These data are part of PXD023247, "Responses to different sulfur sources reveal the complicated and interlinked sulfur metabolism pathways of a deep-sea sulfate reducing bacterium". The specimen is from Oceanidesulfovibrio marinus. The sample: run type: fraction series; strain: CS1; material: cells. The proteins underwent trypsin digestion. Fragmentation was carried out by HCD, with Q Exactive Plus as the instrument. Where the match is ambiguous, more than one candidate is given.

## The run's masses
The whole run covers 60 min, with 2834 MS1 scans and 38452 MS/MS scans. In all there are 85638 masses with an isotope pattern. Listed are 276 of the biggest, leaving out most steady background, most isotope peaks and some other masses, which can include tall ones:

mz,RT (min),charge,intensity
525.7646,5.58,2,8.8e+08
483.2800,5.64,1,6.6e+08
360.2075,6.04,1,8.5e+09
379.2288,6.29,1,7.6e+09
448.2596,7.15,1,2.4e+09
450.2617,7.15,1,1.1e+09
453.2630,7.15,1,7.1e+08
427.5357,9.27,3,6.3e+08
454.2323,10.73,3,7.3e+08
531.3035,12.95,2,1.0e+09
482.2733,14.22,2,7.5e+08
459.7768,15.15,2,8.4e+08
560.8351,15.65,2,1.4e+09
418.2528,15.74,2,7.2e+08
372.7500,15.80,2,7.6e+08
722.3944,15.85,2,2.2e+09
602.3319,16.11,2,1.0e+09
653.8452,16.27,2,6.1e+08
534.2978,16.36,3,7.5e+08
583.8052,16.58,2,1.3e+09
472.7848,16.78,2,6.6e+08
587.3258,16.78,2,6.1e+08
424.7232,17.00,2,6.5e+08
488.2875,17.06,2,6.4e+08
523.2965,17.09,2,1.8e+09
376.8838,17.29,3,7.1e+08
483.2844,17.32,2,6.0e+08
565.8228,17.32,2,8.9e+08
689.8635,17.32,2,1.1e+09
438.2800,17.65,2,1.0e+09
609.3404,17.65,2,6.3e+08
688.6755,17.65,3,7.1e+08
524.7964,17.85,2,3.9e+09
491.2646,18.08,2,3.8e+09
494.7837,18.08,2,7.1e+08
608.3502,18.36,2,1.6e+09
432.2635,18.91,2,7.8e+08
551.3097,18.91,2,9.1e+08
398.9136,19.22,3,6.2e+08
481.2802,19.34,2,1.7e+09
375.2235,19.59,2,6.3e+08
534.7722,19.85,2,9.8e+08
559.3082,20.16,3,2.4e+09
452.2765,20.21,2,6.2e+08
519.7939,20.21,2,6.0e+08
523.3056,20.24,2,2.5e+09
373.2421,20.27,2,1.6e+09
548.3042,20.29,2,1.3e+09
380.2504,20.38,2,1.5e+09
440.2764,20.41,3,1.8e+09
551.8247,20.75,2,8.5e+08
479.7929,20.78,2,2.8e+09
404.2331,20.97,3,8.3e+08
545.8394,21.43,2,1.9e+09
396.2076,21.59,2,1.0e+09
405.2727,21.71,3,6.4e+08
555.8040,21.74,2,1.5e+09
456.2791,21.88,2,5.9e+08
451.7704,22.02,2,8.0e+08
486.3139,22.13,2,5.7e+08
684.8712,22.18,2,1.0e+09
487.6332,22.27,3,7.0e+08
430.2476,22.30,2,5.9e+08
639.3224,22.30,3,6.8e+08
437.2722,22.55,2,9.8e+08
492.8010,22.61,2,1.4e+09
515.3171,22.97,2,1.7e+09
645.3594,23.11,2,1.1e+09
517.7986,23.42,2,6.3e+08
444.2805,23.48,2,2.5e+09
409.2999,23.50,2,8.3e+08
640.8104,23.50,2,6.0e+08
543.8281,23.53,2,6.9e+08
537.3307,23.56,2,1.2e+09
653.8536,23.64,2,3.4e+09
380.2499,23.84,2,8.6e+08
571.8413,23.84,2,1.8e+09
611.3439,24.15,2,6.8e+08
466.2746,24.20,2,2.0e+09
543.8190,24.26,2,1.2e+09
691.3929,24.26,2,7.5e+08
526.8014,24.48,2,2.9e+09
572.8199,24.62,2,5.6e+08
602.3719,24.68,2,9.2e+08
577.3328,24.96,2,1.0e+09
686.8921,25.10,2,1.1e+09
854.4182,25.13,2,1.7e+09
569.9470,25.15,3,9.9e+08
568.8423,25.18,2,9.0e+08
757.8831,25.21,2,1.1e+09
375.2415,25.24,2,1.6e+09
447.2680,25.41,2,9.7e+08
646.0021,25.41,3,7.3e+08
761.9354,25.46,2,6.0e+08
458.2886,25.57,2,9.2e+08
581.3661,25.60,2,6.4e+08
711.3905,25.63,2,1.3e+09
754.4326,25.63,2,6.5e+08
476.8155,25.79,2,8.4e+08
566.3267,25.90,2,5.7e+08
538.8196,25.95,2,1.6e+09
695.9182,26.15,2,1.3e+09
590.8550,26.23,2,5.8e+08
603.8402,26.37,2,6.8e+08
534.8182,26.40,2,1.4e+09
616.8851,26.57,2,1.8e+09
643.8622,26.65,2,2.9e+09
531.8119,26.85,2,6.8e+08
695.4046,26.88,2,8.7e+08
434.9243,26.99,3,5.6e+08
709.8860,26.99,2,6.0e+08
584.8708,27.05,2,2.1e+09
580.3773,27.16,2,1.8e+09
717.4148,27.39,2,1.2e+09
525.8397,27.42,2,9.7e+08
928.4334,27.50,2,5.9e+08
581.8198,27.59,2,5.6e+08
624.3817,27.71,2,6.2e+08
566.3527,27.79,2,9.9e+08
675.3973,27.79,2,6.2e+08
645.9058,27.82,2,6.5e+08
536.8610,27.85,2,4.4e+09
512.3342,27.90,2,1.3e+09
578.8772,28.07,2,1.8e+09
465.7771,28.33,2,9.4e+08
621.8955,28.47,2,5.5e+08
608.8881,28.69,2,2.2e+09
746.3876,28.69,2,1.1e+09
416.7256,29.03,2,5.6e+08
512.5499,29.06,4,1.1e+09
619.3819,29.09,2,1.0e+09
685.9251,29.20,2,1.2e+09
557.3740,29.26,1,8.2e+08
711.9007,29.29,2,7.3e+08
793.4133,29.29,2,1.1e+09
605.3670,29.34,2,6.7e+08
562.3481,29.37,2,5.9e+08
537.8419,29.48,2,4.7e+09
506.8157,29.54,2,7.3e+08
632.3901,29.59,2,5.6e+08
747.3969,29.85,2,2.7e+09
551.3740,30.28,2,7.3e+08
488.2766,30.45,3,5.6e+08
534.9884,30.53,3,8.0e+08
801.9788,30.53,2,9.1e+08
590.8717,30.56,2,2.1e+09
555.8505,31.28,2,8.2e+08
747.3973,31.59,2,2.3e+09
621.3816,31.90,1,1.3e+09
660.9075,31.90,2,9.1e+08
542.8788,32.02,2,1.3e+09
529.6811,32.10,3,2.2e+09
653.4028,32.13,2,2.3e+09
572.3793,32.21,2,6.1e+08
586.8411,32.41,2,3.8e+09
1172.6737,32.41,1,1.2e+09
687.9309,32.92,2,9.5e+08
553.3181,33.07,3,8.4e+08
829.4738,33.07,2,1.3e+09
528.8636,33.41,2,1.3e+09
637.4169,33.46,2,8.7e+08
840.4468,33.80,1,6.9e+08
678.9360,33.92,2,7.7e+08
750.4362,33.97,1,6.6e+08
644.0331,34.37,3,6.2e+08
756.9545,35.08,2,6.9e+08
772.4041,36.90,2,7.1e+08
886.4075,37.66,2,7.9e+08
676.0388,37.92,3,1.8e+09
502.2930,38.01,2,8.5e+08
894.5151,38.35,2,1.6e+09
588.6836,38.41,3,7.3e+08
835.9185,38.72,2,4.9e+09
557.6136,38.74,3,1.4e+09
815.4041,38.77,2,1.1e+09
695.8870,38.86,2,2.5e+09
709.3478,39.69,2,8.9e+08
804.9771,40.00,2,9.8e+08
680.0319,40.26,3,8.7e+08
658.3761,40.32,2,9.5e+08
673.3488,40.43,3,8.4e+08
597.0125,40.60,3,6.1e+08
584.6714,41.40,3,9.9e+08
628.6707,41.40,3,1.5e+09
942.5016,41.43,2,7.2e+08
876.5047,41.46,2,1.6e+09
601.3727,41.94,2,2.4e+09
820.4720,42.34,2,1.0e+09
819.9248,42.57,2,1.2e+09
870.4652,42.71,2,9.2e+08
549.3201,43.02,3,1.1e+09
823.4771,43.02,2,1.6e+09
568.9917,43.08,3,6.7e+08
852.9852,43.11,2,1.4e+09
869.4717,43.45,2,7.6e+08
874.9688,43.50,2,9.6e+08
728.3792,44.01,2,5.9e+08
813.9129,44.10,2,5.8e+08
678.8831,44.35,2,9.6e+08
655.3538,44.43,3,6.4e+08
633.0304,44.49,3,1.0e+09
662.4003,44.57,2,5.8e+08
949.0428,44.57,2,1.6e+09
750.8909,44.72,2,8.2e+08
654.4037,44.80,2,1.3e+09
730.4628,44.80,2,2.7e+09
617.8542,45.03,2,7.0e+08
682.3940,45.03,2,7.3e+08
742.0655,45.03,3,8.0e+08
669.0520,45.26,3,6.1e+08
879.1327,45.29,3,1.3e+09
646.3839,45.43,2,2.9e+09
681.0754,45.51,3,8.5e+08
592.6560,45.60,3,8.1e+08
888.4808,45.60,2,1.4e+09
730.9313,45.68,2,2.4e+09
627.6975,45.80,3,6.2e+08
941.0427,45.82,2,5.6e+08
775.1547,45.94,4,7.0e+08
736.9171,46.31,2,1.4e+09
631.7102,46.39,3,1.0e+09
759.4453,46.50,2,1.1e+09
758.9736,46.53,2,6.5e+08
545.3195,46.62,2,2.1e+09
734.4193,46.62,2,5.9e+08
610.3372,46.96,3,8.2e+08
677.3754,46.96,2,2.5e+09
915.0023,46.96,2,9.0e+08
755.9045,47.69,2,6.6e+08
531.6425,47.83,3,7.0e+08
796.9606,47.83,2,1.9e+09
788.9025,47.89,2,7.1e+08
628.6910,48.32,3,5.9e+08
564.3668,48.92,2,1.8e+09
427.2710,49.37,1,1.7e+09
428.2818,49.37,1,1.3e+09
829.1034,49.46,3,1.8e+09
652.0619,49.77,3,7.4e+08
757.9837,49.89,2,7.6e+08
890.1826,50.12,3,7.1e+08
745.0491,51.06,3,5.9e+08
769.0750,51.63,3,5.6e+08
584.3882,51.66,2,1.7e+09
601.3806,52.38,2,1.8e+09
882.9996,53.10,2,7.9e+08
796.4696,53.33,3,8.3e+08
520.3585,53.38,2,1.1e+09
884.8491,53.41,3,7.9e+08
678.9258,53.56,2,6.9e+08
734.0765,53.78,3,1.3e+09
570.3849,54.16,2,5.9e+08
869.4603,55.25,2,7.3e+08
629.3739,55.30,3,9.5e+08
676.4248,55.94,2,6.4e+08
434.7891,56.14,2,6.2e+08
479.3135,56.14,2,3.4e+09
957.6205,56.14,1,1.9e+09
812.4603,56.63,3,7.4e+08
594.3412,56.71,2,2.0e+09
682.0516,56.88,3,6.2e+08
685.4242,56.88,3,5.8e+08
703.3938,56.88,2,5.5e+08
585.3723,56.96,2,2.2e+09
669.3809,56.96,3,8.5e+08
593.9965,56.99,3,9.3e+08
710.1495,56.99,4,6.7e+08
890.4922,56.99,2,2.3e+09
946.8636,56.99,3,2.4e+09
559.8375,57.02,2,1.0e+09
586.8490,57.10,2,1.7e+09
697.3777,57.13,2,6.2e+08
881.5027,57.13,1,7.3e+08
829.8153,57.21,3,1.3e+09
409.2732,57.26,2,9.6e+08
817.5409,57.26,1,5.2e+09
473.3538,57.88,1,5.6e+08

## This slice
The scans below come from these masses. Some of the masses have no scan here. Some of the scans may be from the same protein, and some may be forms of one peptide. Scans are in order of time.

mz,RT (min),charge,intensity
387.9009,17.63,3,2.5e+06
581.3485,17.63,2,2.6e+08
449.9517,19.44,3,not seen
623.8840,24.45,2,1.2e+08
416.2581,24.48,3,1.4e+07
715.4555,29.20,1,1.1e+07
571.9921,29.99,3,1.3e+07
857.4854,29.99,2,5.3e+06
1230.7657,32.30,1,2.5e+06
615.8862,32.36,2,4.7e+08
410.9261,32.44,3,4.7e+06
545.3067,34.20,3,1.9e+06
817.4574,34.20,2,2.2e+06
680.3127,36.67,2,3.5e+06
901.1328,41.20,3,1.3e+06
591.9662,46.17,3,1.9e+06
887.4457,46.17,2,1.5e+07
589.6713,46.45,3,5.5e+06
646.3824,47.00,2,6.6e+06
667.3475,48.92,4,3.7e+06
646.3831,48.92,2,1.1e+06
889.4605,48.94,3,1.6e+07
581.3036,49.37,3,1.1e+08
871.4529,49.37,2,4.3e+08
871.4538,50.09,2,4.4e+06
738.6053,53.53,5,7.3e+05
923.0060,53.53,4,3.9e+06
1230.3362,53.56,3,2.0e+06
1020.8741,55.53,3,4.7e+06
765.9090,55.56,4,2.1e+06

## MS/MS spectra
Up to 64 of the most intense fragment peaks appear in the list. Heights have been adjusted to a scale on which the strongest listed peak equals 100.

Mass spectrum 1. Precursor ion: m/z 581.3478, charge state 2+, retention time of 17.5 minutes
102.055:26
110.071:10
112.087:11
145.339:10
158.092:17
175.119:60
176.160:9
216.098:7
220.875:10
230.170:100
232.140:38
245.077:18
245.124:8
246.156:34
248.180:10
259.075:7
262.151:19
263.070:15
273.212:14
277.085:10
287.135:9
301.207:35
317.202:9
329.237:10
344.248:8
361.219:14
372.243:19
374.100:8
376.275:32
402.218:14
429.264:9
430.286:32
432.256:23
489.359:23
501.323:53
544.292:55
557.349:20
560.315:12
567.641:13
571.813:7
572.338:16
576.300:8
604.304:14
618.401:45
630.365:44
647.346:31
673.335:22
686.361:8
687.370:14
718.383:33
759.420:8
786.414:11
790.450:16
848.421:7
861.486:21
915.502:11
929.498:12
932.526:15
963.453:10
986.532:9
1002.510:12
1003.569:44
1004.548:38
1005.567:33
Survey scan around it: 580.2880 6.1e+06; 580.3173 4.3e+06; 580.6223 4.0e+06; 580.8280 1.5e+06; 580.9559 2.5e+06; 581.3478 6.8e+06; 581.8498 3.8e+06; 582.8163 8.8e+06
Peptide candidates: {"(tmt)-AAGDEIK(tmt)": 0.99}
Source protein: Pyruvate:ferredoxin oxidoreductase (nifJ, A0ABX6NC80)
Labelled peaks: 102.055 (imm(E)), 230.170 (tag ion), 273.212 (a_1+), 301.207 (b_1+), 344.248 (a_2+), 372.243 (b_2+), 376.275 (y_1+), 429.264 (b_3+), 489.359 (y_2+), 544.292 (b_4+), 572.338 (p-H2O++), 618.401 (y_3+), 673.335 (b_5+), 786.414 (b_6+), 790.450 (y_5+), 861.486 (y_6+)
Likely co-fragmented peptide: (tmt)-SIAEM(ox)DEASQAVSR, 3+, precursor 580.29. Ions: 175.119 (y_1+), 262.151 (y_2+), 361.219 (y_3+), 430.286 (b_2+), 432.256 (y_4+), 501.323 (b_3+), 560.315 (y_5+), 630.365 (b_4+), 647.346 (y_6+), 718.383 (y_7+)

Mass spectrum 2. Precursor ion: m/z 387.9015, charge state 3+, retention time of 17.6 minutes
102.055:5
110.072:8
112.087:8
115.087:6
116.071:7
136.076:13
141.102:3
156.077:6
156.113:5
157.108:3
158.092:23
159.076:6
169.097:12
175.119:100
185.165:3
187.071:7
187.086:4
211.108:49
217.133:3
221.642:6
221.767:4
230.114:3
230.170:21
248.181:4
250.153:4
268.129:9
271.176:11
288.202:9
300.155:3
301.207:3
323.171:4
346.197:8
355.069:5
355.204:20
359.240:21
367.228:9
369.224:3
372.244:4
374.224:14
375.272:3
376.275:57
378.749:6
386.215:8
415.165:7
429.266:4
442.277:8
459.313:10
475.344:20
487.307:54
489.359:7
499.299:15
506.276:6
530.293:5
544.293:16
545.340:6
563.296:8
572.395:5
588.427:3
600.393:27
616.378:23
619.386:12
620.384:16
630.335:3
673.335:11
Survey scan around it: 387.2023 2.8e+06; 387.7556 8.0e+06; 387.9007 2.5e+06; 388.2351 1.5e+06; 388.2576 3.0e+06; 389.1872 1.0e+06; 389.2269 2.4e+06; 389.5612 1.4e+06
The same neutral mass as scan 1, in a different charge state and at about the same time. Recurring here: scan 1's b_1+, b_2+, b_3+, b_4+, b_5+, y_1+ and y_2+.
Peptide candidates: {"(tmt)-AAGDEIK(tmt)": 0.98}
Source protein: Pyruvate:ferredoxin oxidoreductase (nifJ, A0ABX6NC80)
Labelled peaks: 102.055 (imm(E)), 230.170 (tag ion), 301.207 (b_1+), 372.244 (b_2+), 376.275 (y_1+), 429.266 (b_3+), 489.359 (y_2+), 544.293 (b_4+), 600.393 (y_3-H2O+), 673.335 (b_5+)

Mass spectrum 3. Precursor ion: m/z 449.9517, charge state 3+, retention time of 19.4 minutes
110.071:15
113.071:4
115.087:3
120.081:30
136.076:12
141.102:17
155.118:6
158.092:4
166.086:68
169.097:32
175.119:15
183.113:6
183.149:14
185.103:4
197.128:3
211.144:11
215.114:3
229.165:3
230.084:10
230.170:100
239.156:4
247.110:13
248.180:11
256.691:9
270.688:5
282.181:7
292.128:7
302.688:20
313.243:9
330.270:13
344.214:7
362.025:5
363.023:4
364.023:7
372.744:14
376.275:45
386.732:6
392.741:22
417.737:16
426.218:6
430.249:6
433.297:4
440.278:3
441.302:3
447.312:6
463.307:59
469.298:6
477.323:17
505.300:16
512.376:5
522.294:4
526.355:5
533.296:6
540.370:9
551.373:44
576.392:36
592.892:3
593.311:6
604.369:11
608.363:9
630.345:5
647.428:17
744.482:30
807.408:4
Peptide candidates: {"VM(ox)K(tmt)PALSK(tmt)": 0.99}
Source protein: Pyruvate:ferredoxin oxidoreductase (nifJ, A0ABX6NC80)
Labelled peaks: 183.113 (b_2-CH4SO+), 230.170 (tag ion), 247.110 (b_2+), 282.181 (internal PAL), 302.688 (b_3++), 372.744 (y_5++), 376.275 (y_1+), 386.732 (b_5++), 463.307 (y_2+), 526.355 (internal K(tmt)PA), 540.370 (b_3-CH4SO+), 551.373 (y_6++), 576.392 (y_3+), 604.369 (b_3+), 647.428 (y_4+), 744.482 (y_5+)

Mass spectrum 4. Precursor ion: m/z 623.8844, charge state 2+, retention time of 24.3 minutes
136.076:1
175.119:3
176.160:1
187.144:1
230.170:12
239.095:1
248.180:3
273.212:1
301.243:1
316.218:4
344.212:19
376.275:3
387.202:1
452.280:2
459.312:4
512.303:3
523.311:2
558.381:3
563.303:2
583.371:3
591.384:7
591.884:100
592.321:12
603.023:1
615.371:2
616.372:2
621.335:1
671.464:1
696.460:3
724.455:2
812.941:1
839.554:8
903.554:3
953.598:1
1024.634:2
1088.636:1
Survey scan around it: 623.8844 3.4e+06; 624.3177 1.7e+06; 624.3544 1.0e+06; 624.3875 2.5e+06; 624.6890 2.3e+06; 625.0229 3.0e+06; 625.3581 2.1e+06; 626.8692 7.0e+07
Peptide candidates: {"(tmt)-NPALVM(ox)K(tmt)": 0.95}
Source protein: Pyruvate:ferredoxin oxidoreductase (nifJ, A0ABX6NC80)
Labelled peaks: 230.170 (tag ion), 316.218 (a_1+), 344.212 (b_1+), 376.275 (y_1+), 452.280 (y_6++), 459.312 (y_2-CH4SO+), 512.303 (b_3+), 523.311 (y_2+), 558.381 (y_3-CH4SO+), 591.884 (p-CH4SO++), 615.371 (p-NH3++), 671.464 (y_4-CH4SO+), 696.460 (a_5+), 724.455 (b_5+), 839.554 (y_6-CH4SO+), 903.554 (y_6+)

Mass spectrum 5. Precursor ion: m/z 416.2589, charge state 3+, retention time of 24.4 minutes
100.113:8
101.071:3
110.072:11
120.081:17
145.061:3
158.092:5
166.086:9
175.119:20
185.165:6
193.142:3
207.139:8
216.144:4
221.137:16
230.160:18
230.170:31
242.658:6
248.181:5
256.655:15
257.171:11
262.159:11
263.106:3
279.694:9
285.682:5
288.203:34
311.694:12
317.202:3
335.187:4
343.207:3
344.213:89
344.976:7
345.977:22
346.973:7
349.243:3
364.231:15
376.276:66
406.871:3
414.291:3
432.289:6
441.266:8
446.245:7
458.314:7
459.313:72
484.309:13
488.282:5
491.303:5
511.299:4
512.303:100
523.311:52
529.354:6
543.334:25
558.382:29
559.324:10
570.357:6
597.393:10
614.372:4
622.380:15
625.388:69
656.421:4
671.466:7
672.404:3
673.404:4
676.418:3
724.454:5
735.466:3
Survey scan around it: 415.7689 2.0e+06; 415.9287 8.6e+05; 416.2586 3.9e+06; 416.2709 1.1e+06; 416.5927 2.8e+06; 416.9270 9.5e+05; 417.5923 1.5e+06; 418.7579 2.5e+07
Same neutral mass as scan 4, in a different charge state and at about the same time. Shared peaks include that scan's b_1+, b_3+, b_5+, y_1+ and y_2+.
Peptide candidates: {"(tmt)-NPALVM(ox)K(tmt)": 0.99}
Source protein: Pyruvate:ferredoxin oxidoreductase (nifJ, A0ABX6NC80)
Labelled peaks: 230.160 (y_2-CH4SO++), 230.170 (tag ion), 262.159 (y_2++), 279.694 (y_3-CH4SO++), 311.694 (y_3++), 344.213 (b_1+), 376.276 (y_1+), 441.266 (b_2+), 459.313 (y_2-CH4SO+), 484.309 (a_3+), 512.303 (b_3+), 523.311 (y_2+), 558.382 (y_3-CH4SO+), 597.393 (a_4+), 622.380 (y_3+), 625.388 (b_4+), 671.466 (y_4-CH4SO+), 724.454 (b_5+), 735.466 (y_4+)

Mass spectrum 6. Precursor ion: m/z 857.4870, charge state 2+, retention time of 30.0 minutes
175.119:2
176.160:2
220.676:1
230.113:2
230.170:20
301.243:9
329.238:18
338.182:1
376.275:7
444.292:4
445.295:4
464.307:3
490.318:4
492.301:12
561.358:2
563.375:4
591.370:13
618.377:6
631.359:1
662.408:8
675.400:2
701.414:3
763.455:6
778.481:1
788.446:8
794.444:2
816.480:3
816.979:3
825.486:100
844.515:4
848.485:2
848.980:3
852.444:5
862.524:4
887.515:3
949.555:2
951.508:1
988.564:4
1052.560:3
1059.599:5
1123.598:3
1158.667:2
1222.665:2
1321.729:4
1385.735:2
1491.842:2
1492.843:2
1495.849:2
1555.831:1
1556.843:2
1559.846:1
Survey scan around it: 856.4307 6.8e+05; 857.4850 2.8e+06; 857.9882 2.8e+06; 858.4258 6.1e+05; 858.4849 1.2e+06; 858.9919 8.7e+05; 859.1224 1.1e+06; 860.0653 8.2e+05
Peptide candidates: {"(tmt)-VYVATVSM(ox)GANK(tmt)": 0.99}
Source protein: Pyruvate:ferredoxin oxidoreductase (nifJ, A0ABX6NC80)
Labelled peaks: 230.170 (tag ion), 301.243 (a_1+), 329.238 (b_1+), 376.275 (y_1+), 464.307 (a_2+), 490.318 (y_2+), 492.301 (b_2+), 561.358 (y_3+), 563.375 (a_3+), 591.370 (b_3+), 618.377 (y_4+), 662.408 (b_4+), 701.414 (y_5-CH4SO+), 763.455 (b_5+), 788.446 (y_6-CH4SO+), 825.486 (p-CH4SO++), 844.515 (b_6-H2O+), 848.485 (p-H2O++), 848.980 (p-H2O++ isotope), 852.444 (y_6+), 862.524 (b_6+), 887.515 (y_7-CH4SO+), 949.555 (b_7+), 951.508 (y_7+), 988.564 (y_8-CH4SO+), 1052.560 (y_8+), 1059.599 (y_9-CH4SO+), 1123.598 (y_9+), 1158.667 (y_10-CH4SO+), 1222.665 (y_10+), 1321.729 (y_11-CH4SO+), 1385.735 (y_11+)

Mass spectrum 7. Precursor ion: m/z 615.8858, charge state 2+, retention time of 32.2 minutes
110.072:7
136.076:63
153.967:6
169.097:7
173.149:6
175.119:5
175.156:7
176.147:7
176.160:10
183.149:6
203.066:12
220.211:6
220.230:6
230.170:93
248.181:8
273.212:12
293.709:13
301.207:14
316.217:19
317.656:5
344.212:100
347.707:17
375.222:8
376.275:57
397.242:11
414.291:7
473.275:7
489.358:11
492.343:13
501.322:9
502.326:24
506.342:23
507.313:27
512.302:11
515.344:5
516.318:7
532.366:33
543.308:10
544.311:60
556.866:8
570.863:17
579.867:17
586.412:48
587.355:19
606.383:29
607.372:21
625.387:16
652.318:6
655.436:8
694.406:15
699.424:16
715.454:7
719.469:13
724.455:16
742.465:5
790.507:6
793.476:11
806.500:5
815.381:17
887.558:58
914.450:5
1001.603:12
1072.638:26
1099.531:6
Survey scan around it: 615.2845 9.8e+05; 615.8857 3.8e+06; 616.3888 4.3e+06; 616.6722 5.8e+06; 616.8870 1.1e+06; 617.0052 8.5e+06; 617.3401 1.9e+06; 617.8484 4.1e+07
Compared with scan 4, the neutral mass is about 16.00 Da lighter. Recurring here: that scan's b_1+, b_3+, b_5+ and y_1+. Moved by the same mass: scan 4's y_2+ to 507.313, y_6+ to 887.558.
Peptide candidates: {"(tmt)-NPALVMK(tmt)": 0.99}
Source protein: Pyruvate:ferredoxin oxidoreductase (nifJ, A0ABX6NC80)
Labelled peaks: 230.170 (tag ion), 316.217 (a_1+), 344.212 (b_1+), 376.275 (y_1+), 507.313 (y_2+), 512.302 (b_3+), 606.383 (y_3+), 607.372 (p-NH3++), 625.387 (b_4+), 719.469 (y_4+), 724.455 (b_5+), 790.507 (y_5+), 887.558 (y_6+)

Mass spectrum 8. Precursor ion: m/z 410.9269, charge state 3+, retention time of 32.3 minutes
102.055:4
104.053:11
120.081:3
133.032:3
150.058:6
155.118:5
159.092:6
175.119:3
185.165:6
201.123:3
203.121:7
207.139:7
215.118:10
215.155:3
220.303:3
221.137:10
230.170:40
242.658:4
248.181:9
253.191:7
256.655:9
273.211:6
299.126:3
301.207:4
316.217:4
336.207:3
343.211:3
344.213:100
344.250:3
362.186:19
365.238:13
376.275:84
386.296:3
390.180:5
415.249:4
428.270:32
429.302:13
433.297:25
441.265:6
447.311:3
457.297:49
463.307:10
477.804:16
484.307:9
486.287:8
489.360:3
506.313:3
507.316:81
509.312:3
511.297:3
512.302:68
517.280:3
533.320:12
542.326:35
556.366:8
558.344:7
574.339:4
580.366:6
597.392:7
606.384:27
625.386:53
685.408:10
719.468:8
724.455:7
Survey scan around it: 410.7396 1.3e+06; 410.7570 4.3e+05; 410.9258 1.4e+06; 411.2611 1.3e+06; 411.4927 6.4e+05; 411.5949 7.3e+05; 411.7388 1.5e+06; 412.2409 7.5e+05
Same neutral mass as scan 7, at another charge and at about the same time. Shared peaks include that scan's b_1+, b_3+, b_4+, b_5+, y_1+, y_2+, y_3+ and y_4+.
Peptide candidates: {"(tmt)-NPALVMK(tmt)": 0.99}
Source protein: Pyruvate:ferredoxin oxidoreductase (nifJ, A0ABX6NC80)
Labelled peaks: 104.053 (imm(M)), 230.170 (tag ion), 316.217 (a_1+), 344.213 (b_1+), 376.275 (y_1+), 441.265 (b_2+), 484.307 (a_3+), 507.316 (y_2+), 512.302 (b_3+), 597.392 (a_4+), 606.384 (y_3+), 625.386 (b_4+), 719.468 (y_4+), 724.455 (b_5+)

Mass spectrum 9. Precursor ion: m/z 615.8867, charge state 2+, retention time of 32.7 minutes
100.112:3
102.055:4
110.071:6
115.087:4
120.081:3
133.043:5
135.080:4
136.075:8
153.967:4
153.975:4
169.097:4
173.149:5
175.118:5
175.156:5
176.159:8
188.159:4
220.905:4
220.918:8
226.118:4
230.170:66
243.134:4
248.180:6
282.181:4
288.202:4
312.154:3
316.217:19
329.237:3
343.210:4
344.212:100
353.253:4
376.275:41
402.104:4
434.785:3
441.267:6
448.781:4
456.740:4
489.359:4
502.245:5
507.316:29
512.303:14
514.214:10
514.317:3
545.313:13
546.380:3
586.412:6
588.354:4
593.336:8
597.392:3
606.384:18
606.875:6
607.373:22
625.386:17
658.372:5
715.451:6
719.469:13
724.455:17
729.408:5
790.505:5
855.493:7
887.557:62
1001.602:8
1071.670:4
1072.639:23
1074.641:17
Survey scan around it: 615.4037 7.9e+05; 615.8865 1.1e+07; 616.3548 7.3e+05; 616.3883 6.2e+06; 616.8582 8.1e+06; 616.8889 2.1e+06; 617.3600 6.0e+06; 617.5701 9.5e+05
The same neutral mass as scan 8, in a different charge state and at about the same time. Recurring here: scan 8's b_2+, b_3+, b_4+, b_5+, y_1+, y_2+, y_3+ and y_4+.
Peptide candidates: {"(tmt)-NPALVMK(tmt)": 0.99}
Source protein: Pyruvate:ferredoxin oxidoreductase (nifJ, A0ABX6NC80)
Labelled peaks: 169.097 (internal PA), 230.170 (tag ion), 282.181 (internal PAL), 316.217 (a_1+), 344.212 (b_1+), 376.275 (y_1+), 441.267 (b_2+), 507.316 (y_2+), 512.303 (b_3+), 597.392 (a_4+), 606.384 (y_3+), 606.875 (p-H2O++), 607.373 (p-NH3++), 625.386 (b_4+), 719.469 (y_4+), 724.455 (b_5+), 790.505 (y_5+), 855.493 (b_6+), 887.557 (y_6+)

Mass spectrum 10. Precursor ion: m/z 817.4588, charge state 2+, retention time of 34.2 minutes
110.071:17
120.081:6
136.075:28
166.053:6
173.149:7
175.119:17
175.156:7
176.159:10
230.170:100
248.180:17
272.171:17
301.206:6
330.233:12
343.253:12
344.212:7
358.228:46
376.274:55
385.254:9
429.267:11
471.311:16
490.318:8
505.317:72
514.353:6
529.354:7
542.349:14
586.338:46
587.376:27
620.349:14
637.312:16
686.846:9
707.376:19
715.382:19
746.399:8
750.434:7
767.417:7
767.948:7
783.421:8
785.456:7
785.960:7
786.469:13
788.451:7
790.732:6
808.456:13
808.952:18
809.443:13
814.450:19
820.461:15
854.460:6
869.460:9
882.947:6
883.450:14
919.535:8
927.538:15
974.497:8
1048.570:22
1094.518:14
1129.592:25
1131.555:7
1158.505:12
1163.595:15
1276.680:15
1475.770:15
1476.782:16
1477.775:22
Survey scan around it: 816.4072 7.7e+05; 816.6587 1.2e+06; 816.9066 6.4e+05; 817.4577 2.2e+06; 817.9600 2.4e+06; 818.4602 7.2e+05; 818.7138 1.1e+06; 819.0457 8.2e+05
Peptide candidates: {"(tmt)-QIN(deam)EVLSDEK(tmt)": 0.99}
Source protein: Pyruvate:ferredoxin oxidoreductase (nifJ, A0ABX6NC80)
Labelled peaks: 230.170 (tag ion), 330.233 (a_1+), 358.228 (b_1+), 376.274 (y_1+), 471.311 (b_2+), 505.317 (y_2+), 586.338 (b_3+), 620.349 (y_3+), 707.376 (y_4+), 715.382 (b_4+), 808.456 (p-H2O++), 808.952 (p-H2O++ isotope), 814.450 (b_5+), 820.461 (y_5+), 919.535 (y_6+), 927.538 (b_6+), 1048.570 (y_7+), 1129.592 (b_8+), 1163.595 (y_8+), 1276.680 (y_9+)

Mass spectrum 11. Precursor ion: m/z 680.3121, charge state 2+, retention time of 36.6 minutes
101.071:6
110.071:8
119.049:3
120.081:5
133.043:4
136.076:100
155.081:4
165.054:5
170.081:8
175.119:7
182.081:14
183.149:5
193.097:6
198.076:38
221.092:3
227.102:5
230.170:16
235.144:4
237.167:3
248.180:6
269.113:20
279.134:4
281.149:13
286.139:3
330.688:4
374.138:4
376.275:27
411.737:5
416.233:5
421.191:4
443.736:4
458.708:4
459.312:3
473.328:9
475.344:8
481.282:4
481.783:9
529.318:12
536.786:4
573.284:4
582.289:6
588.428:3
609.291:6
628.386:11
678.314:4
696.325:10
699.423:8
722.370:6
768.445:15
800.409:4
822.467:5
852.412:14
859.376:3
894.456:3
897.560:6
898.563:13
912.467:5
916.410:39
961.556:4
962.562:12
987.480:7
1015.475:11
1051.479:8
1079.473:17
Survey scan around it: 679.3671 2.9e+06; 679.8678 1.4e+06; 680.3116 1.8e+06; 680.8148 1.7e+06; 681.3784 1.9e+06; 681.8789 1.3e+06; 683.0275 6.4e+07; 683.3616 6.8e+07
Peptide candidates: {"(tmt)-M(ox)TMSYGYVY": 0.70, "(tmt)-MTM(ox)SYGYVY": 0.25}
Same sequence; the site is what is uncertain.
Source protein: Pyruvate:ferredoxin oxidoreductase (nifJ, A0ABX6NC80)
Labelled peaks (top candidate): 136.076 (imm(Y)), 182.081 (y_1+), 230.170 (tag ion), 281.149 (y_2+), 609.291 (b_3+), 678.314 (b_4-H2O+), 696.325 (b_4+), 852.412 (b_6-CH4SO+), 916.410 (b_6+), 1015.475 (b_7-CH4SO+), 1051.479 (a_7+), 1079.473 (b_7+)

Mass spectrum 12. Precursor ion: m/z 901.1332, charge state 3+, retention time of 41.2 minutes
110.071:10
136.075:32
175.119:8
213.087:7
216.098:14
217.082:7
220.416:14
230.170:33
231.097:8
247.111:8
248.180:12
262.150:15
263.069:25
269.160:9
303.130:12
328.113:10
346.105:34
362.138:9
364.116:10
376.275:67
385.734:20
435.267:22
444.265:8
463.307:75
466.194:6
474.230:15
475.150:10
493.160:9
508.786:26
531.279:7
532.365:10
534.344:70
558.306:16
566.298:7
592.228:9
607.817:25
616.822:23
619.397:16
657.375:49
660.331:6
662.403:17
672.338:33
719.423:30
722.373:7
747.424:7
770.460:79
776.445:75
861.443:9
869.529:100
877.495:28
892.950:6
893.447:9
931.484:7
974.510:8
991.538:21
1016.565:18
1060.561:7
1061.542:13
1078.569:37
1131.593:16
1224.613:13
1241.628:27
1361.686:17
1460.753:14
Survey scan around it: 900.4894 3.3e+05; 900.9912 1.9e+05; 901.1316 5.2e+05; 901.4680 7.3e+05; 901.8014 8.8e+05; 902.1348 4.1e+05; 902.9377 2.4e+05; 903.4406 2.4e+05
Peptide candidates: {"(tmt)-DVNVLVM(ox)DTEVYSNTGGQASK(tmt)": 0.99}
Source protein: Pyruvate:ferredoxin oxidoreductase (nifJ, A0ABX6NC80)
Labelled peaks: 136.075 (imm(Y)), 213.087 (internal TE-H2O), 216.098 (internal NT), 217.082 (internal DT), 230.170 (tag ion), 231.097 (internal TE), 247.111 (internal VM(ox)), 263.069 (internal M(ox)D), 303.130 (internal SNT), 346.105 (internal M(ox)DT-H2O), 362.138 (internal VM(ox)D), 364.116 (internal M(ox)DT), 376.275 (y_1+), 444.265 (b_2+), 463.307 (y_2+), 466.194 (internal YSNT), 493.160 (internal M(ox)DTE), 531.279 (y_9-NH3++), 534.344 (y_3+), 558.306 (b_3+), 657.375 (b_4+), 662.403 (y_4+), 719.423 (y_5+), 770.460 (b_5+), 776.445 (y_6+), 869.529 (b_6+), 877.495 (y_7+), 974.510 (y_8-NH3+), 991.538 (y_8+), 1016.565 (b_7+), 1060.561 (y_9-H2O+), 1061.542 (y_9-NH3+), 1078.569 (y_9+), 1131.593 (b_8+), 1224.613 (y_10-NH3+), 1241.628 (y_10+), 1361.686 (b_10+), 1460.753 (b_11+)

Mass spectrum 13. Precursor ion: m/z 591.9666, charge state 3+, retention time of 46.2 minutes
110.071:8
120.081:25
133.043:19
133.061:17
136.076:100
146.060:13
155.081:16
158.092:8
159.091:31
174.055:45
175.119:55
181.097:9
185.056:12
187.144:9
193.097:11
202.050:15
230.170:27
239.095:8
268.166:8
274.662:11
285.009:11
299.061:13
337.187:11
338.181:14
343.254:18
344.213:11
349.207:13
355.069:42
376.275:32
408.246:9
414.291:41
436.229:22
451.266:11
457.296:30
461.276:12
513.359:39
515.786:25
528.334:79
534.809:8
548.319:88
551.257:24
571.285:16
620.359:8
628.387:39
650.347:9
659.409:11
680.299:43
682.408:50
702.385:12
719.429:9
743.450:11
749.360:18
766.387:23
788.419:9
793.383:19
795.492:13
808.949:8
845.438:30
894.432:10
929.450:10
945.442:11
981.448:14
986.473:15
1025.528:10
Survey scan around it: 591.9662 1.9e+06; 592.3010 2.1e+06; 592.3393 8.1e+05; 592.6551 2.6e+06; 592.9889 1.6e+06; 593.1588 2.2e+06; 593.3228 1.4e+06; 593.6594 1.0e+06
Peptide candidates: {"(tmt)-LAVDC(cam)GYW(diox)PLYR": 0.90}
Source protein: Pyruvate:ferredoxin oxidoreductase (nifJ, A0ABX6NC80)
Labelled peaks: 133.043 (imm(C(cam))), 136.076 (imm(Y)), 158.092 (y_1-NH3+), 159.091 (imm(W)), 175.119 (y_1+), 230.170 (tag ion), 274.662 (y_4++), 338.181 (y_2+), 343.254 (b_1+), 414.291 (b_2+), 451.266 (y_3+), 513.359 (b_3+), 548.319 (y_4+), 628.387 (b_4+), 749.360 (y_5-NH3+), 766.387 (y_5+), 788.419 (b_5+), 845.438 (b_6+), 929.450 (y_6+), 986.473 (y_7+)

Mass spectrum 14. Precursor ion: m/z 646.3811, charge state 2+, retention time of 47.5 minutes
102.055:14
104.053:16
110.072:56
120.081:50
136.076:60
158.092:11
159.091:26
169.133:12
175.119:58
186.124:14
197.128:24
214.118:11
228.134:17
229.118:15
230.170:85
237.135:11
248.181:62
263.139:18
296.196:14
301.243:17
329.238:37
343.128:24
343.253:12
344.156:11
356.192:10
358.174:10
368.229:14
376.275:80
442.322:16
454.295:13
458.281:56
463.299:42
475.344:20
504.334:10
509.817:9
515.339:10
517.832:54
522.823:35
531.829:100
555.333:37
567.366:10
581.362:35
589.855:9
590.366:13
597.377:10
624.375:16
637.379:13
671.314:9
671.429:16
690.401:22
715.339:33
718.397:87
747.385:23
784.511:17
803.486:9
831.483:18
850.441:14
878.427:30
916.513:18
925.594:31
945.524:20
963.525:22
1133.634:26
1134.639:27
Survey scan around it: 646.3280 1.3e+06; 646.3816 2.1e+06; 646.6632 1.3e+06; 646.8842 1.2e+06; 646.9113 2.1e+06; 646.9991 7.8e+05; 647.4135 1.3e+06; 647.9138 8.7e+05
Peptide candidates: {"(tmt)-VITQLFGER": 0.99}
Source protein: Pyruvate:ferredoxin oxidoreductase (nifJ, A0ABX6NC80)
Labelled peaks: 102.055 (imm(E)), 120.081 (imm(F)), 158.092 (y_1-NH3+), 175.119 (y_1+), 230.170 (tag ion), 301.243 (a_1+), 329.238 (b_1+), 344.156 (y_3-NH3+), 442.322 (b_2+), 637.379 (p-H2O++), 671.429 (b_4+), 784.511 (b_5+), 850.441 (y_7+), 963.525 (y_8+)

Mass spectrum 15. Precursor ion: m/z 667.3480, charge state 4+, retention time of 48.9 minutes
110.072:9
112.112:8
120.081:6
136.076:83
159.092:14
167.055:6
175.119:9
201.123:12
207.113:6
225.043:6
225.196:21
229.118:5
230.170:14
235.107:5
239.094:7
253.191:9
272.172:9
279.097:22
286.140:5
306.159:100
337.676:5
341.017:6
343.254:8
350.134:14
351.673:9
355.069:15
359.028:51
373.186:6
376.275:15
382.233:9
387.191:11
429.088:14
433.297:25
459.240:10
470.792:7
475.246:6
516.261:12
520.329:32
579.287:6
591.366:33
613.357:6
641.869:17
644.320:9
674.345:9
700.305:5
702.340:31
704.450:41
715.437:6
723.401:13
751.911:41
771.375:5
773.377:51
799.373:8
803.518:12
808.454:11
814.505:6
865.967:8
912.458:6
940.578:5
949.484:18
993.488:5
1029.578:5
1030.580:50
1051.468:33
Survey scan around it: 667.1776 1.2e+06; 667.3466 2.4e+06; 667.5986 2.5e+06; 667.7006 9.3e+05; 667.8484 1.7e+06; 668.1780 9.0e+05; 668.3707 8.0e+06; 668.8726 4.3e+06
Peptide candidates: {"(tmt)-GGDGWAYDIGYGGLDHVLASGK(tmt)": 0.99}
Source protein: Pyruvate:ferredoxin oxidoreductase (nifJ, A0ABX6NC80)
Labelled peaks: 110.072 (imm(H)), 136.076 (imm(Y)), 159.092 (imm(W)), 201.123 (internal DI-CO), 207.113 (internal AY-CO), 229.118 (internal DI), 230.170 (tag ion), 235.107 (internal AY), 279.097 (internal YD), 286.140 (internal DIG), 350.134 (internal AYD), 376.275 (y_1+), 433.297 (y_2+), 459.240 (b_3+), 470.792 (y_7++), 516.261 (b_4+), 520.329 (y_3+), 591.366 (y_4+), 613.357 (y_10++), 641.869 (y_11++), 674.345 (a_5+), 702.340 (b_5+), 704.450 (y_5+), 723.401 (y_12++), 751.911 (y_13++), 773.377 (b_6+), 803.518 (y_6+), 808.454 (y_14++), 865.967 (y_15++), 940.578 (y_7+), 1051.468 (b_8+)

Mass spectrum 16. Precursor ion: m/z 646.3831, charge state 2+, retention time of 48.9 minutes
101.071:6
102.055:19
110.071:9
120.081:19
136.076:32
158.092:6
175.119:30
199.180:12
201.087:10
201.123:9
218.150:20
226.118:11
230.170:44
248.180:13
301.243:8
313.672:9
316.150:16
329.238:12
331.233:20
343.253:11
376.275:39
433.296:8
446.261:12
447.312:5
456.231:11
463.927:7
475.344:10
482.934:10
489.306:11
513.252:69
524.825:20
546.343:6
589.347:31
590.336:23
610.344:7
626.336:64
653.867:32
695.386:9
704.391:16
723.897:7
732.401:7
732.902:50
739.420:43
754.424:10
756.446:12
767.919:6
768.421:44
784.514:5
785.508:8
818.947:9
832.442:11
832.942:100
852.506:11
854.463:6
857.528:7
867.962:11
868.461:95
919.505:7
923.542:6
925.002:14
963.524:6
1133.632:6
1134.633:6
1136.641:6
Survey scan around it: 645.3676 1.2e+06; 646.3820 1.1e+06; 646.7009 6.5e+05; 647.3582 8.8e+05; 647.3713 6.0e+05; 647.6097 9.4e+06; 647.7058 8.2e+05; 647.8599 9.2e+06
The same precursor as scan 14. The peaks in common include that scan's b_1+, b_5+, y_1+ and y_8+.
Peptide candidates: {"(tmt)-VITQLFGER": 0.90}
Source protein: Pyruvate:ferredoxin oxidoreductase (nifJ, A0ABX6NC80)
Labelled peaks: 101.071 (imm(Q)), 102.055 (imm(E)), 120.081 (imm(F)), 158.092 (y_1-NH3+), 175.119 (y_1+), 230.170 (tag ion), 301.243 (a_1+), 329.238 (b_1+), 784.514 (b_5+), 832.442 (y_7-H2O+), 963.524 (y_8+)

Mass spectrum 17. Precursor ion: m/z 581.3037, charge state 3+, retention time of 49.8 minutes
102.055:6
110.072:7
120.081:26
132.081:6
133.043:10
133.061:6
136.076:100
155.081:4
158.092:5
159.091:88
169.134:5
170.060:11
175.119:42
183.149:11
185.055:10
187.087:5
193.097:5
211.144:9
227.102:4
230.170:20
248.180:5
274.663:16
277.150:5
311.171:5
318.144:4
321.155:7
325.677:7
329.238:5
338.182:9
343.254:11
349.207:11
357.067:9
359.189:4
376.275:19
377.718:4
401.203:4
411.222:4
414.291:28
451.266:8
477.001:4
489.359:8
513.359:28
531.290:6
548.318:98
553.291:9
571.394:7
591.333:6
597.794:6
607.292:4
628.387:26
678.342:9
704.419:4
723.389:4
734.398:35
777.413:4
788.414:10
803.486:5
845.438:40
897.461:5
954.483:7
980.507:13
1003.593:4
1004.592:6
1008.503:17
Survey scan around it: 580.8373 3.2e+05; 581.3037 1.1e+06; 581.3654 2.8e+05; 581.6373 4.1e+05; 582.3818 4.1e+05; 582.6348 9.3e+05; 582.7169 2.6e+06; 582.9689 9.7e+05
Against scan 13, the neutral mass is about 31.99 Da lighter. Recurring here: that scan's b_4+, b_5+, b_6+, y_1+, y_2+, y_3+, y_4+ and y_4++. Shifted by that mass: scan 13's y_5+ to 734.398, y_6+ to 897.461, y_7+ to 954.483.
Peptide candidates: {"(tmt)-LAVDC(cam)GYWPLYR": 0.99}
Source protein: Pyruvate:ferredoxin oxidoreductase (nifJ, A0ABX6NC80)
Labelled peaks: 133.043 (imm(C(cam))), 136.076 (imm(Y)), 158.092 (y_1-NH3+), 159.091 (imm(W)), 175.119 (y_1+), 183.149 (internal PL-CO), 211.144 (internal PL), 230.170 (tag ion), 274.663 (y_4++), 321.155 (y_2-NH3+), 338.182 (y_2+), 343.254 (b_1+), 359.189 (y_5-NH3++), 414.291 (b_2+), 451.266 (y_3+), 513.359 (b_3+), 531.290 (y_4-NH3+), 548.318 (y_4+), 628.387 (b_4+), 734.398 (y_5+), 788.414 (b_5+), 845.438 (b_6+), 897.461 (y_6+), 954.483 (y_7+), 980.507 (a_7+), 1008.503 (b_7+)

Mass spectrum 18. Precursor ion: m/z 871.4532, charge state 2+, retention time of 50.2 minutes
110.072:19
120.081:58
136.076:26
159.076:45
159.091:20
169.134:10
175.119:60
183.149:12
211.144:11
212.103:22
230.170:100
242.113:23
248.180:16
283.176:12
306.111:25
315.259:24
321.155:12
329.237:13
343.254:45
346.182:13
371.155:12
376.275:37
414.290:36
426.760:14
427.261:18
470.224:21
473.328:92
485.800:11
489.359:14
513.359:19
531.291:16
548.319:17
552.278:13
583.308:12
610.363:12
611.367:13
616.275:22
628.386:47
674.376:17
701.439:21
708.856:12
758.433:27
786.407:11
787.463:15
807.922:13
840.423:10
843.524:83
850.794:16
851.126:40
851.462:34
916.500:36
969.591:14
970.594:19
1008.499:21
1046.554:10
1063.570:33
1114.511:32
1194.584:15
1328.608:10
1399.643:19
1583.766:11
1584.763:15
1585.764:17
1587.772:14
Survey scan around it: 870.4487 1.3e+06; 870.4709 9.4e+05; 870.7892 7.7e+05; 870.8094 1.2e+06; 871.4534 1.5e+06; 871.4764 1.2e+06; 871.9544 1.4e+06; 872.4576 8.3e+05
Same neutral mass as scan 17, in a different charge state and at about the same time. The peaks in common include that scan's b_1+, b_2+, b_3+, b_4+, b_7+, y_1+ and y_4+.
Peptide candidates: {"(tmt)-LAVDC(cam)GYWPLYR": 0.99}
Source protein: Pyruvate:ferredoxin oxidoreductase (nifJ, A0ABX6NC80)
Labelled peaks: 136.076 (imm(Y)), 159.091 (imm(W)), 175.119 (y_1+), 230.170 (tag ion), 315.259 (a_1+), 321.155 (y_2-NH3+), 343.254 (b_1+), 414.290 (b_2+), 513.359 (b_3+), 531.291 (y_4-NH3+), 548.319 (y_4+), 628.386 (b_4+), 1008.499 (b_7+), 1114.511 (y_8+), 1194.584 (b_8+), 1328.608 (y_10+), 1399.643 (y_11+)

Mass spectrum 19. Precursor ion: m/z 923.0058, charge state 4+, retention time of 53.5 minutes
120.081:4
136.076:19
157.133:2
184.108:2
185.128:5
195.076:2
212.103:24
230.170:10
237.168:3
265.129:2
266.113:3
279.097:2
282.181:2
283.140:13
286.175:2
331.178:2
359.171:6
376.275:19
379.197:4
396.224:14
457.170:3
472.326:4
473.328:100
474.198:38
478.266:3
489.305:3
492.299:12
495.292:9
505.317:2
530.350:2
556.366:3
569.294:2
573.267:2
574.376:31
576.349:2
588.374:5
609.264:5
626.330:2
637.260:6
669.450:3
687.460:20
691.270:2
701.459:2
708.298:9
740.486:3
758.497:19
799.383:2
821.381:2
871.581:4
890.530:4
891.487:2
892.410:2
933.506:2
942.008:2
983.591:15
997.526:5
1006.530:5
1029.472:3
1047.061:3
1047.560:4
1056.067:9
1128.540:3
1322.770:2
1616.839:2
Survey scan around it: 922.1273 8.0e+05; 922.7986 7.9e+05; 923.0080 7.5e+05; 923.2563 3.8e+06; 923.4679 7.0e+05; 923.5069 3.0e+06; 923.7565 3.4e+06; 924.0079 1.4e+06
Peptide candidates: {"NPALVMK(tmt)PIETQTETEVPNFDYAIALTPK(tmt)": 0.99}
Source protein: Pyruvate:ferredoxin oxidoreductase (nifJ, A0ABX6NC80)
Labelled peaks: 120.081 (imm(F)), 136.076 (imm(Y)), 157.133 (internal AL-CO), 184.108 (a_2+), 185.128 (internal AL), 195.076 (b_2-NH3+), 212.103 (b_2+), 230.170 (tag ion), 237.168 (y_2++), 265.129 (b_3-H2O+), 266.113 (b_3-NH3+), 279.097 (internal DY), 282.181 (internal PAL), 283.140 (b_3+), 286.175 (internal ALT), 359.171 (internal PNF), 376.275 (y_1+), 379.197 (b_4-NH3+), 396.224 (b_4+), 473.328 (y_2+), 474.198 (internal PNFD), 478.266 (b_5-NH3+), 489.305 (internal MK(tmt)), 492.299 (b_7++), 495.292 (b_5+), 556.366 (y_3-H2O+), 569.294 (internal PIETQ), 574.376 (y_3+), 588.374 (internal VMK(tmt)), 626.330 (b_6+), 637.260 (internal PNFDY), 669.450 (y_4-H2O+), 687.460 (y_4+), 701.459 (internal LVMK(tmt)), 708.298 (internal PNFDYA), 740.486 (y_5-H2O+), 758.497 (y_5+), 871.581 (y_6+), 891.487 (b_14++), 942.008 (b_15++), 983.591 (b_7+), 997.526 (b_16-H2O++), 1006.530 (b_16++), 1047.061 (b_17-H2O++), 1047.560 (b_17-NH3++), 1056.067 (b_17++), 1322.770 (b_10+)

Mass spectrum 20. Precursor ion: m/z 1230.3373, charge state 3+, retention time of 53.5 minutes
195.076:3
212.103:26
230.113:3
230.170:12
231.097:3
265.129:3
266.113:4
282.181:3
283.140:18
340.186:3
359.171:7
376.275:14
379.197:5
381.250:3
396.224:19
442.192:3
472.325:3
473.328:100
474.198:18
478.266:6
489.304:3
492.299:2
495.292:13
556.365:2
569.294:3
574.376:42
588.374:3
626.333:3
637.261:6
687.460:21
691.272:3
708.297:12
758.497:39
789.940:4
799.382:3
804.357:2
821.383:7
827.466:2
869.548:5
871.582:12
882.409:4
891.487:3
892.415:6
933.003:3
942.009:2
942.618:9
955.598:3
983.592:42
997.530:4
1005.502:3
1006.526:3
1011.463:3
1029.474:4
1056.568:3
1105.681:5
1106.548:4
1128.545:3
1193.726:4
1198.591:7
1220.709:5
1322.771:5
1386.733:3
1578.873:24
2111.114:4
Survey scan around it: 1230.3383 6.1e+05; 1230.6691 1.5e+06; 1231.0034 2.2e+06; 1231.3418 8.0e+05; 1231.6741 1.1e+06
The same neutral mass as scan 19, in a different charge state and at about the same time. The peaks in common include that scan's b_15++, b_16++, y_1+, y_2+, y_3+, y_4+, y_5+ and y_6+.
Peptide candidates: {"NPALVMK(tmt)PIETQTETEVPNFDYAIALTPK(tmt)": 0.99}
Source protein: Pyruvate:ferredoxin oxidoreductase (nifJ, A0ABX6NC80)
Labelled peaks: 195.076 (b_2-NH3+), 212.103 (b_2+), 230.113 (internal TQ), 230.170 (tag ion), 231.097 (internal ET), 265.129 (b_3-H2O+), 266.113 (b_3-NH3+), 282.181 (internal PAL), 283.140 (b_3+), 340.186 (internal PIE), 359.171 (internal PNF), 376.275 (y_1+), 379.197 (b_4-NH3+), 381.250 (internal PALV), 396.224 (b_4+), 473.328 (y_2+), 474.198 (internal PNFD), 478.266 (b_5-NH3+), 489.304 (internal MK(tmt)), 492.299 (b_7++), 495.292 (b_5+), 556.365 (y_3-H2O+), 569.294 (internal PIETQ), 574.376 (y_3+), 588.374 (internal VMK(tmt)), 626.333 (b_6+), 637.261 (internal PNFDY), 687.460 (y_4+), 708.297 (internal PNFDYA), 758.497 (y_5+), 789.940 (y_12++), 869.548 (internal PALVMK(tmt)), 871.582 (y_6+), 891.487 (b_14++), 933.003 (b_15-H2O++), 942.009 (b_15++), 942.618 (y_7+), 955.598 (a_7+), 983.592 (b_7+), 997.530 (b_16-H2O++), 1006.526 (b_16++), 1105.681 (y_8+), 1193.726 (b_9+), 1220.709 (y_9+), 1322.771 (b_10+), 1578.873 (y_12+), 2111.114 (b_17+)

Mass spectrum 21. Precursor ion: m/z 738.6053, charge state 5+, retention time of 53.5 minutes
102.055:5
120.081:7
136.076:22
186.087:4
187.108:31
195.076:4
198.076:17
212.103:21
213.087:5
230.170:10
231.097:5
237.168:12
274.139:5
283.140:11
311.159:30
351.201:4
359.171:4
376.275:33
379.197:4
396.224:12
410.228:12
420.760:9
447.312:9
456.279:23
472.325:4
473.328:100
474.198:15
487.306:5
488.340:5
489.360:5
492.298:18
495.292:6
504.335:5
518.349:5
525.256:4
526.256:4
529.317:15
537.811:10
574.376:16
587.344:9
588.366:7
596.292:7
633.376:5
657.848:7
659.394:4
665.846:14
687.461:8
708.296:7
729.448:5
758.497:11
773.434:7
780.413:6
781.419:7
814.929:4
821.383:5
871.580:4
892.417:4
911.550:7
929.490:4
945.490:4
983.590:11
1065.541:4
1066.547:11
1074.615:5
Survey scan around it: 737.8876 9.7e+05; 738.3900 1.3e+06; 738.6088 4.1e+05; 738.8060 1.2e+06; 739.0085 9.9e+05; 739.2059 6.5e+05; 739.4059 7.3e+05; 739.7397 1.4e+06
The same neutral mass as scan 20, at another charge and at about the same time. Recurring here: scan 20's b_7+, b_7++, y_1+, y_2+, y_3+, y_4+, y_5+ and y_6+.
Peptide candidates: {"NPALVMK(tmt)PIETQTETEVPNFDYAIALTPK(tmt)": 0.90}
Source protein: Pyruvate:ferredoxin oxidoreductase (nifJ, A0ABX6NC80)
Labelled peaks: 102.055 (imm(E)), 120.081 (imm(F)), 136.076 (imm(Y)), 195.076 (b_2-NH3+), 212.103 (b_2+), 213.087 (internal ET-H2O), 230.170 (tag ion), 231.097 (internal ET), 237.168 (y_2++), 283.140 (b_3+), 359.171 (internal PNF), 376.275 (y_1+), 379.197 (b_4-NH3+), 396.224 (b_4+), 473.328 (y_2+), 474.198 (internal PNFD), 492.298 (b_7++), 495.292 (b_5+), 574.376 (y_3+), 588.366 (b_9-H2O++), 687.461 (y_4+), 708.296 (internal PNFDYA), 758.497 (y_5+), 781.419 (y_12-NH3++), 871.580 (y_6+), 983.590 (b_7+)

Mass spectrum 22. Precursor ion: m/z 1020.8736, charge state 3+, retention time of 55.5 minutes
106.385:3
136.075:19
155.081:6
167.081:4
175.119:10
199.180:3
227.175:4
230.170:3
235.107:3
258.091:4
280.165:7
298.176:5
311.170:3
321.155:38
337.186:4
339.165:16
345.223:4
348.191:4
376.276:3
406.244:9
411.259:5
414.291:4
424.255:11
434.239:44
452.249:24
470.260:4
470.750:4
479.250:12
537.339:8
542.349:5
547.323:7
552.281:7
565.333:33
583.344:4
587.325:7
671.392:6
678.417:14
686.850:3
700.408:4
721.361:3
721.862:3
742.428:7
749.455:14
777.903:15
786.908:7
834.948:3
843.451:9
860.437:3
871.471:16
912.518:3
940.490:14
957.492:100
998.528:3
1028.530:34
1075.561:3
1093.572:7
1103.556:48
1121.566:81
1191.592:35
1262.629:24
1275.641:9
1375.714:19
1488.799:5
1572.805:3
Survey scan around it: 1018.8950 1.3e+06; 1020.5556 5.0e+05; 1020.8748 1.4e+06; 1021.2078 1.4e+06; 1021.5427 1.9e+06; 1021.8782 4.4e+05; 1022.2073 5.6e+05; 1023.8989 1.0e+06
Peptide candidates: {"(tmt)-AIQEAESYPGPSLIIAYAPC(cam)INQGIR": 0.99}
Source protein: Pyruvate:ferredoxin oxidoreductase (nifJ, A0ABX6NC80)
Labelled peaks: 136.075 (imm(Y)), 155.081 (internal PG), 175.119 (y_1+), 199.180 (internal LI-CO), 227.175 (internal LI), 230.170 (tag ion), 235.107 (internal AY), 258.091 (internal PC(cam)), 280.165 (internal PSL-H2O), 298.176 (internal PSL), 339.165 (internal PGPS), 345.223 (y_3+), 348.191 (internal IAY), 411.259 (internal PSLI), 414.291 (b_2+), 452.249 (internal PGPSL), 479.250 (y_8++), 542.349 (b_3+), 565.333 (internal PGPSLI), 587.325 (y_5+), 671.392 (b_4+), 700.408 (y_6+), 742.428 (b_5+), 860.437 (y_7+), 871.471 (b_6+), 940.490 (b_7-H2O+), 957.492 (y_8+), 1028.530 (y_9+), 1093.572 (a_8+), 1103.556 (b_8-H2O+), 1121.566 (b_8+), 1191.592 (y_10+), 1262.629 (y_11+), 1275.641 (b_10+), 1375.714 (y_12+), 1488.799 (y_13+), 1572.805 (b_13+)

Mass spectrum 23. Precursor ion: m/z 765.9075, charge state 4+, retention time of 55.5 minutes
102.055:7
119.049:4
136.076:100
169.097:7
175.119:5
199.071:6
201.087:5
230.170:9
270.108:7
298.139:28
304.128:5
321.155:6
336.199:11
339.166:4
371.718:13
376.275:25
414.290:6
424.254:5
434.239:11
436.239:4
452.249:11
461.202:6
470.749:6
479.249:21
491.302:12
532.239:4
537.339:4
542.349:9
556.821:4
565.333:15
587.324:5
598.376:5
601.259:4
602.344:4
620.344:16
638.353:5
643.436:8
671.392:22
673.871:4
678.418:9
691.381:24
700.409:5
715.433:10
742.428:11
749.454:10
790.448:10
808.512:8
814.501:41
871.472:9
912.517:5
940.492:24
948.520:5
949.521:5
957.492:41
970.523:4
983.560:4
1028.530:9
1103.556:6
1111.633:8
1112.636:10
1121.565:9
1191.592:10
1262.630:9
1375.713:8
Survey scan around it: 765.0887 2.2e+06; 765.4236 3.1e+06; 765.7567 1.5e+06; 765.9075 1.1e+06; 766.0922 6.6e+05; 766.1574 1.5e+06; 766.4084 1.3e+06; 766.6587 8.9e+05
Same neutral mass as scan 22, at another charge and at about the same time. The peaks in common include scan 22's y_5+, y_6+, y_8+, y_8++, y_9+, y_10+, y_11+ and y_12+.
Peptide candidates: {"(tmt)-AIQEAESYPGPSLIIAYAPC(cam)INQGIR": 0.99}
Source protein: Pyruvate:ferredoxin oxidoreductase (nifJ, A0ABX6NC80)
Labelled peaks: 102.055 (imm(E)), 136.076 (imm(Y)), 169.097 (internal AP), 175.119 (y_1+), 201.087 (internal EA), 230.170 (tag ion), 339.166 (internal PGPS), 414.290 (b_2+), 452.249 (internal PGPSL), 479.249 (y_8++), 542.349 (b_3+), 565.333 (internal PGPSLI), 587.324 (y_5+), 671.392 (b_4+), 700.409 (y_6+), 742.428 (b_5+), 871.472 (b_6+), 940.492 (b_7-H2O+), 957.492 (y_8+), 970.523 (y_18++), 1028.530 (y_9+), 1103.556 (b_8-H2O+), 1121.565 (b_8+), 1191.592 (y_10+), 1262.630 (y_11+), 1375.713 (y_12+)
Likely co-fragmented peptide: (tmt)-WSVLVPAEYASAVAEDK(tmt), 3+, precursor 765.09. Ions: 376.275 (y_1+), 491.302 (y_2+), 620.344 (y_3+), 691.381 (y_4+), 715.433 (b_4+), 790.448 (y_5+), 814.501 (b_5+), 948.520 (y_7+), 1111.633 (b_8+)

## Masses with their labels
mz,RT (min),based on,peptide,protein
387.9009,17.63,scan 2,(tmt)-AAGDEIK(tmt),nifJ
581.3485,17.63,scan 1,(tmt)-AAGDEIK(tmt),nifJ
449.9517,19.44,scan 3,VM(ox)K(tmt)PALSK(tmt),nifJ
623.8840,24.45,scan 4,(tmt)-NPALVM(ox)K(tmt),nifJ
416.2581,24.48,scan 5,(tmt)-NPALVM(ox)K(tmt),nifJ
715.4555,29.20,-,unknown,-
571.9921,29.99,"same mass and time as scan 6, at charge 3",(tmt)-VYVATVSM(ox)GANK(tmt),nifJ
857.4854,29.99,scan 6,(tmt)-VYVATVSM(ox)GANK(tmt),nifJ
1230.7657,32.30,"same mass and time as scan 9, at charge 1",(tmt)-NPALVMK(tmt),nifJ
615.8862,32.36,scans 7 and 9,(tmt)-NPALVMK(tmt),nifJ
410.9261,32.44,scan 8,(tmt)-NPALVMK(tmt),nifJ
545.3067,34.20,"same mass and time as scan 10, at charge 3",(tmt)-QIN(deam)EVLSDEK(tmt),nifJ
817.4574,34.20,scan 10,(tmt)-QIN(deam)EVLSDEK(tmt),nifJ
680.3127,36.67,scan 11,(tmt)-M(ox)TMSYGYVY (site uncertain),nifJ
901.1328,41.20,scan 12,(tmt)-DVNVLVM(ox)DTEVYSNTGGQASK(tmt),nifJ
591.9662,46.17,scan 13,(tmt)-LAVDC(cam)GYW(diox)PLYR,nifJ
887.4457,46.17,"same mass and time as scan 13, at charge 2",(tmt)-LAVDC(cam)GYW(diox)PLYR,nifJ
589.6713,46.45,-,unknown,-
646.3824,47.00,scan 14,(tmt)-VITQLFGER,nifJ
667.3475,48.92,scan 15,(tmt)-GGDGWAYDIGYGGLDHVLASGK(tmt),nifJ
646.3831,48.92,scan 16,(tmt)-VITQLFGER,nifJ
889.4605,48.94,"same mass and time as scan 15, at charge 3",(tmt)-GGDGWAYDIGYGGLDHVLASGK(tmt),nifJ
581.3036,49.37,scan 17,(tmt)-LAVDC(cam)GYWPLYR,nifJ
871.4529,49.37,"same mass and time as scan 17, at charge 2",(tmt)-LAVDC(cam)GYWPLYR,nifJ
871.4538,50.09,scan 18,(tmt)-LAVDC(cam)GYWPLYR,nifJ
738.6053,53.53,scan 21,NPALVMK(tmt)PIETQTETEVPNFDYAIALTPK(tmt),nifJ
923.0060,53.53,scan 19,NPALVMK(tmt)PIETQTETEVPNFDYAIALTPK(tmt),nifJ
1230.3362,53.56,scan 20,NPALVMK(tmt)PIETQTETEVPNFDYAIALTPK(tmt),nifJ
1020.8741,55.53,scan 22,(tmt)-AIQEAESYPGPSLIIAYAPC(cam)INQGIR,nifJ
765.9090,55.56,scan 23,(tmt)-AIQEAESYPGPSLIIAYAPC(cam)INQGIR,nifJ

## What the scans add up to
- Scans 1, 2, 3, 4, 5, 6, 7, 8, 9, 10, 11, 12, 13, 14, 15, 16, 17, 18, 19, 20, 21, 22 and 23: 12 peptides of Pyruvate:ferredoxin oxidoreductase (nifJ, A0ABX6NC80). These scans cover residues 756-784, 820-828, 890-899, 907-914, 927-933, 965-1007, 1032-1050, 1056-1081 and 1093-1104 of its 1219 residues.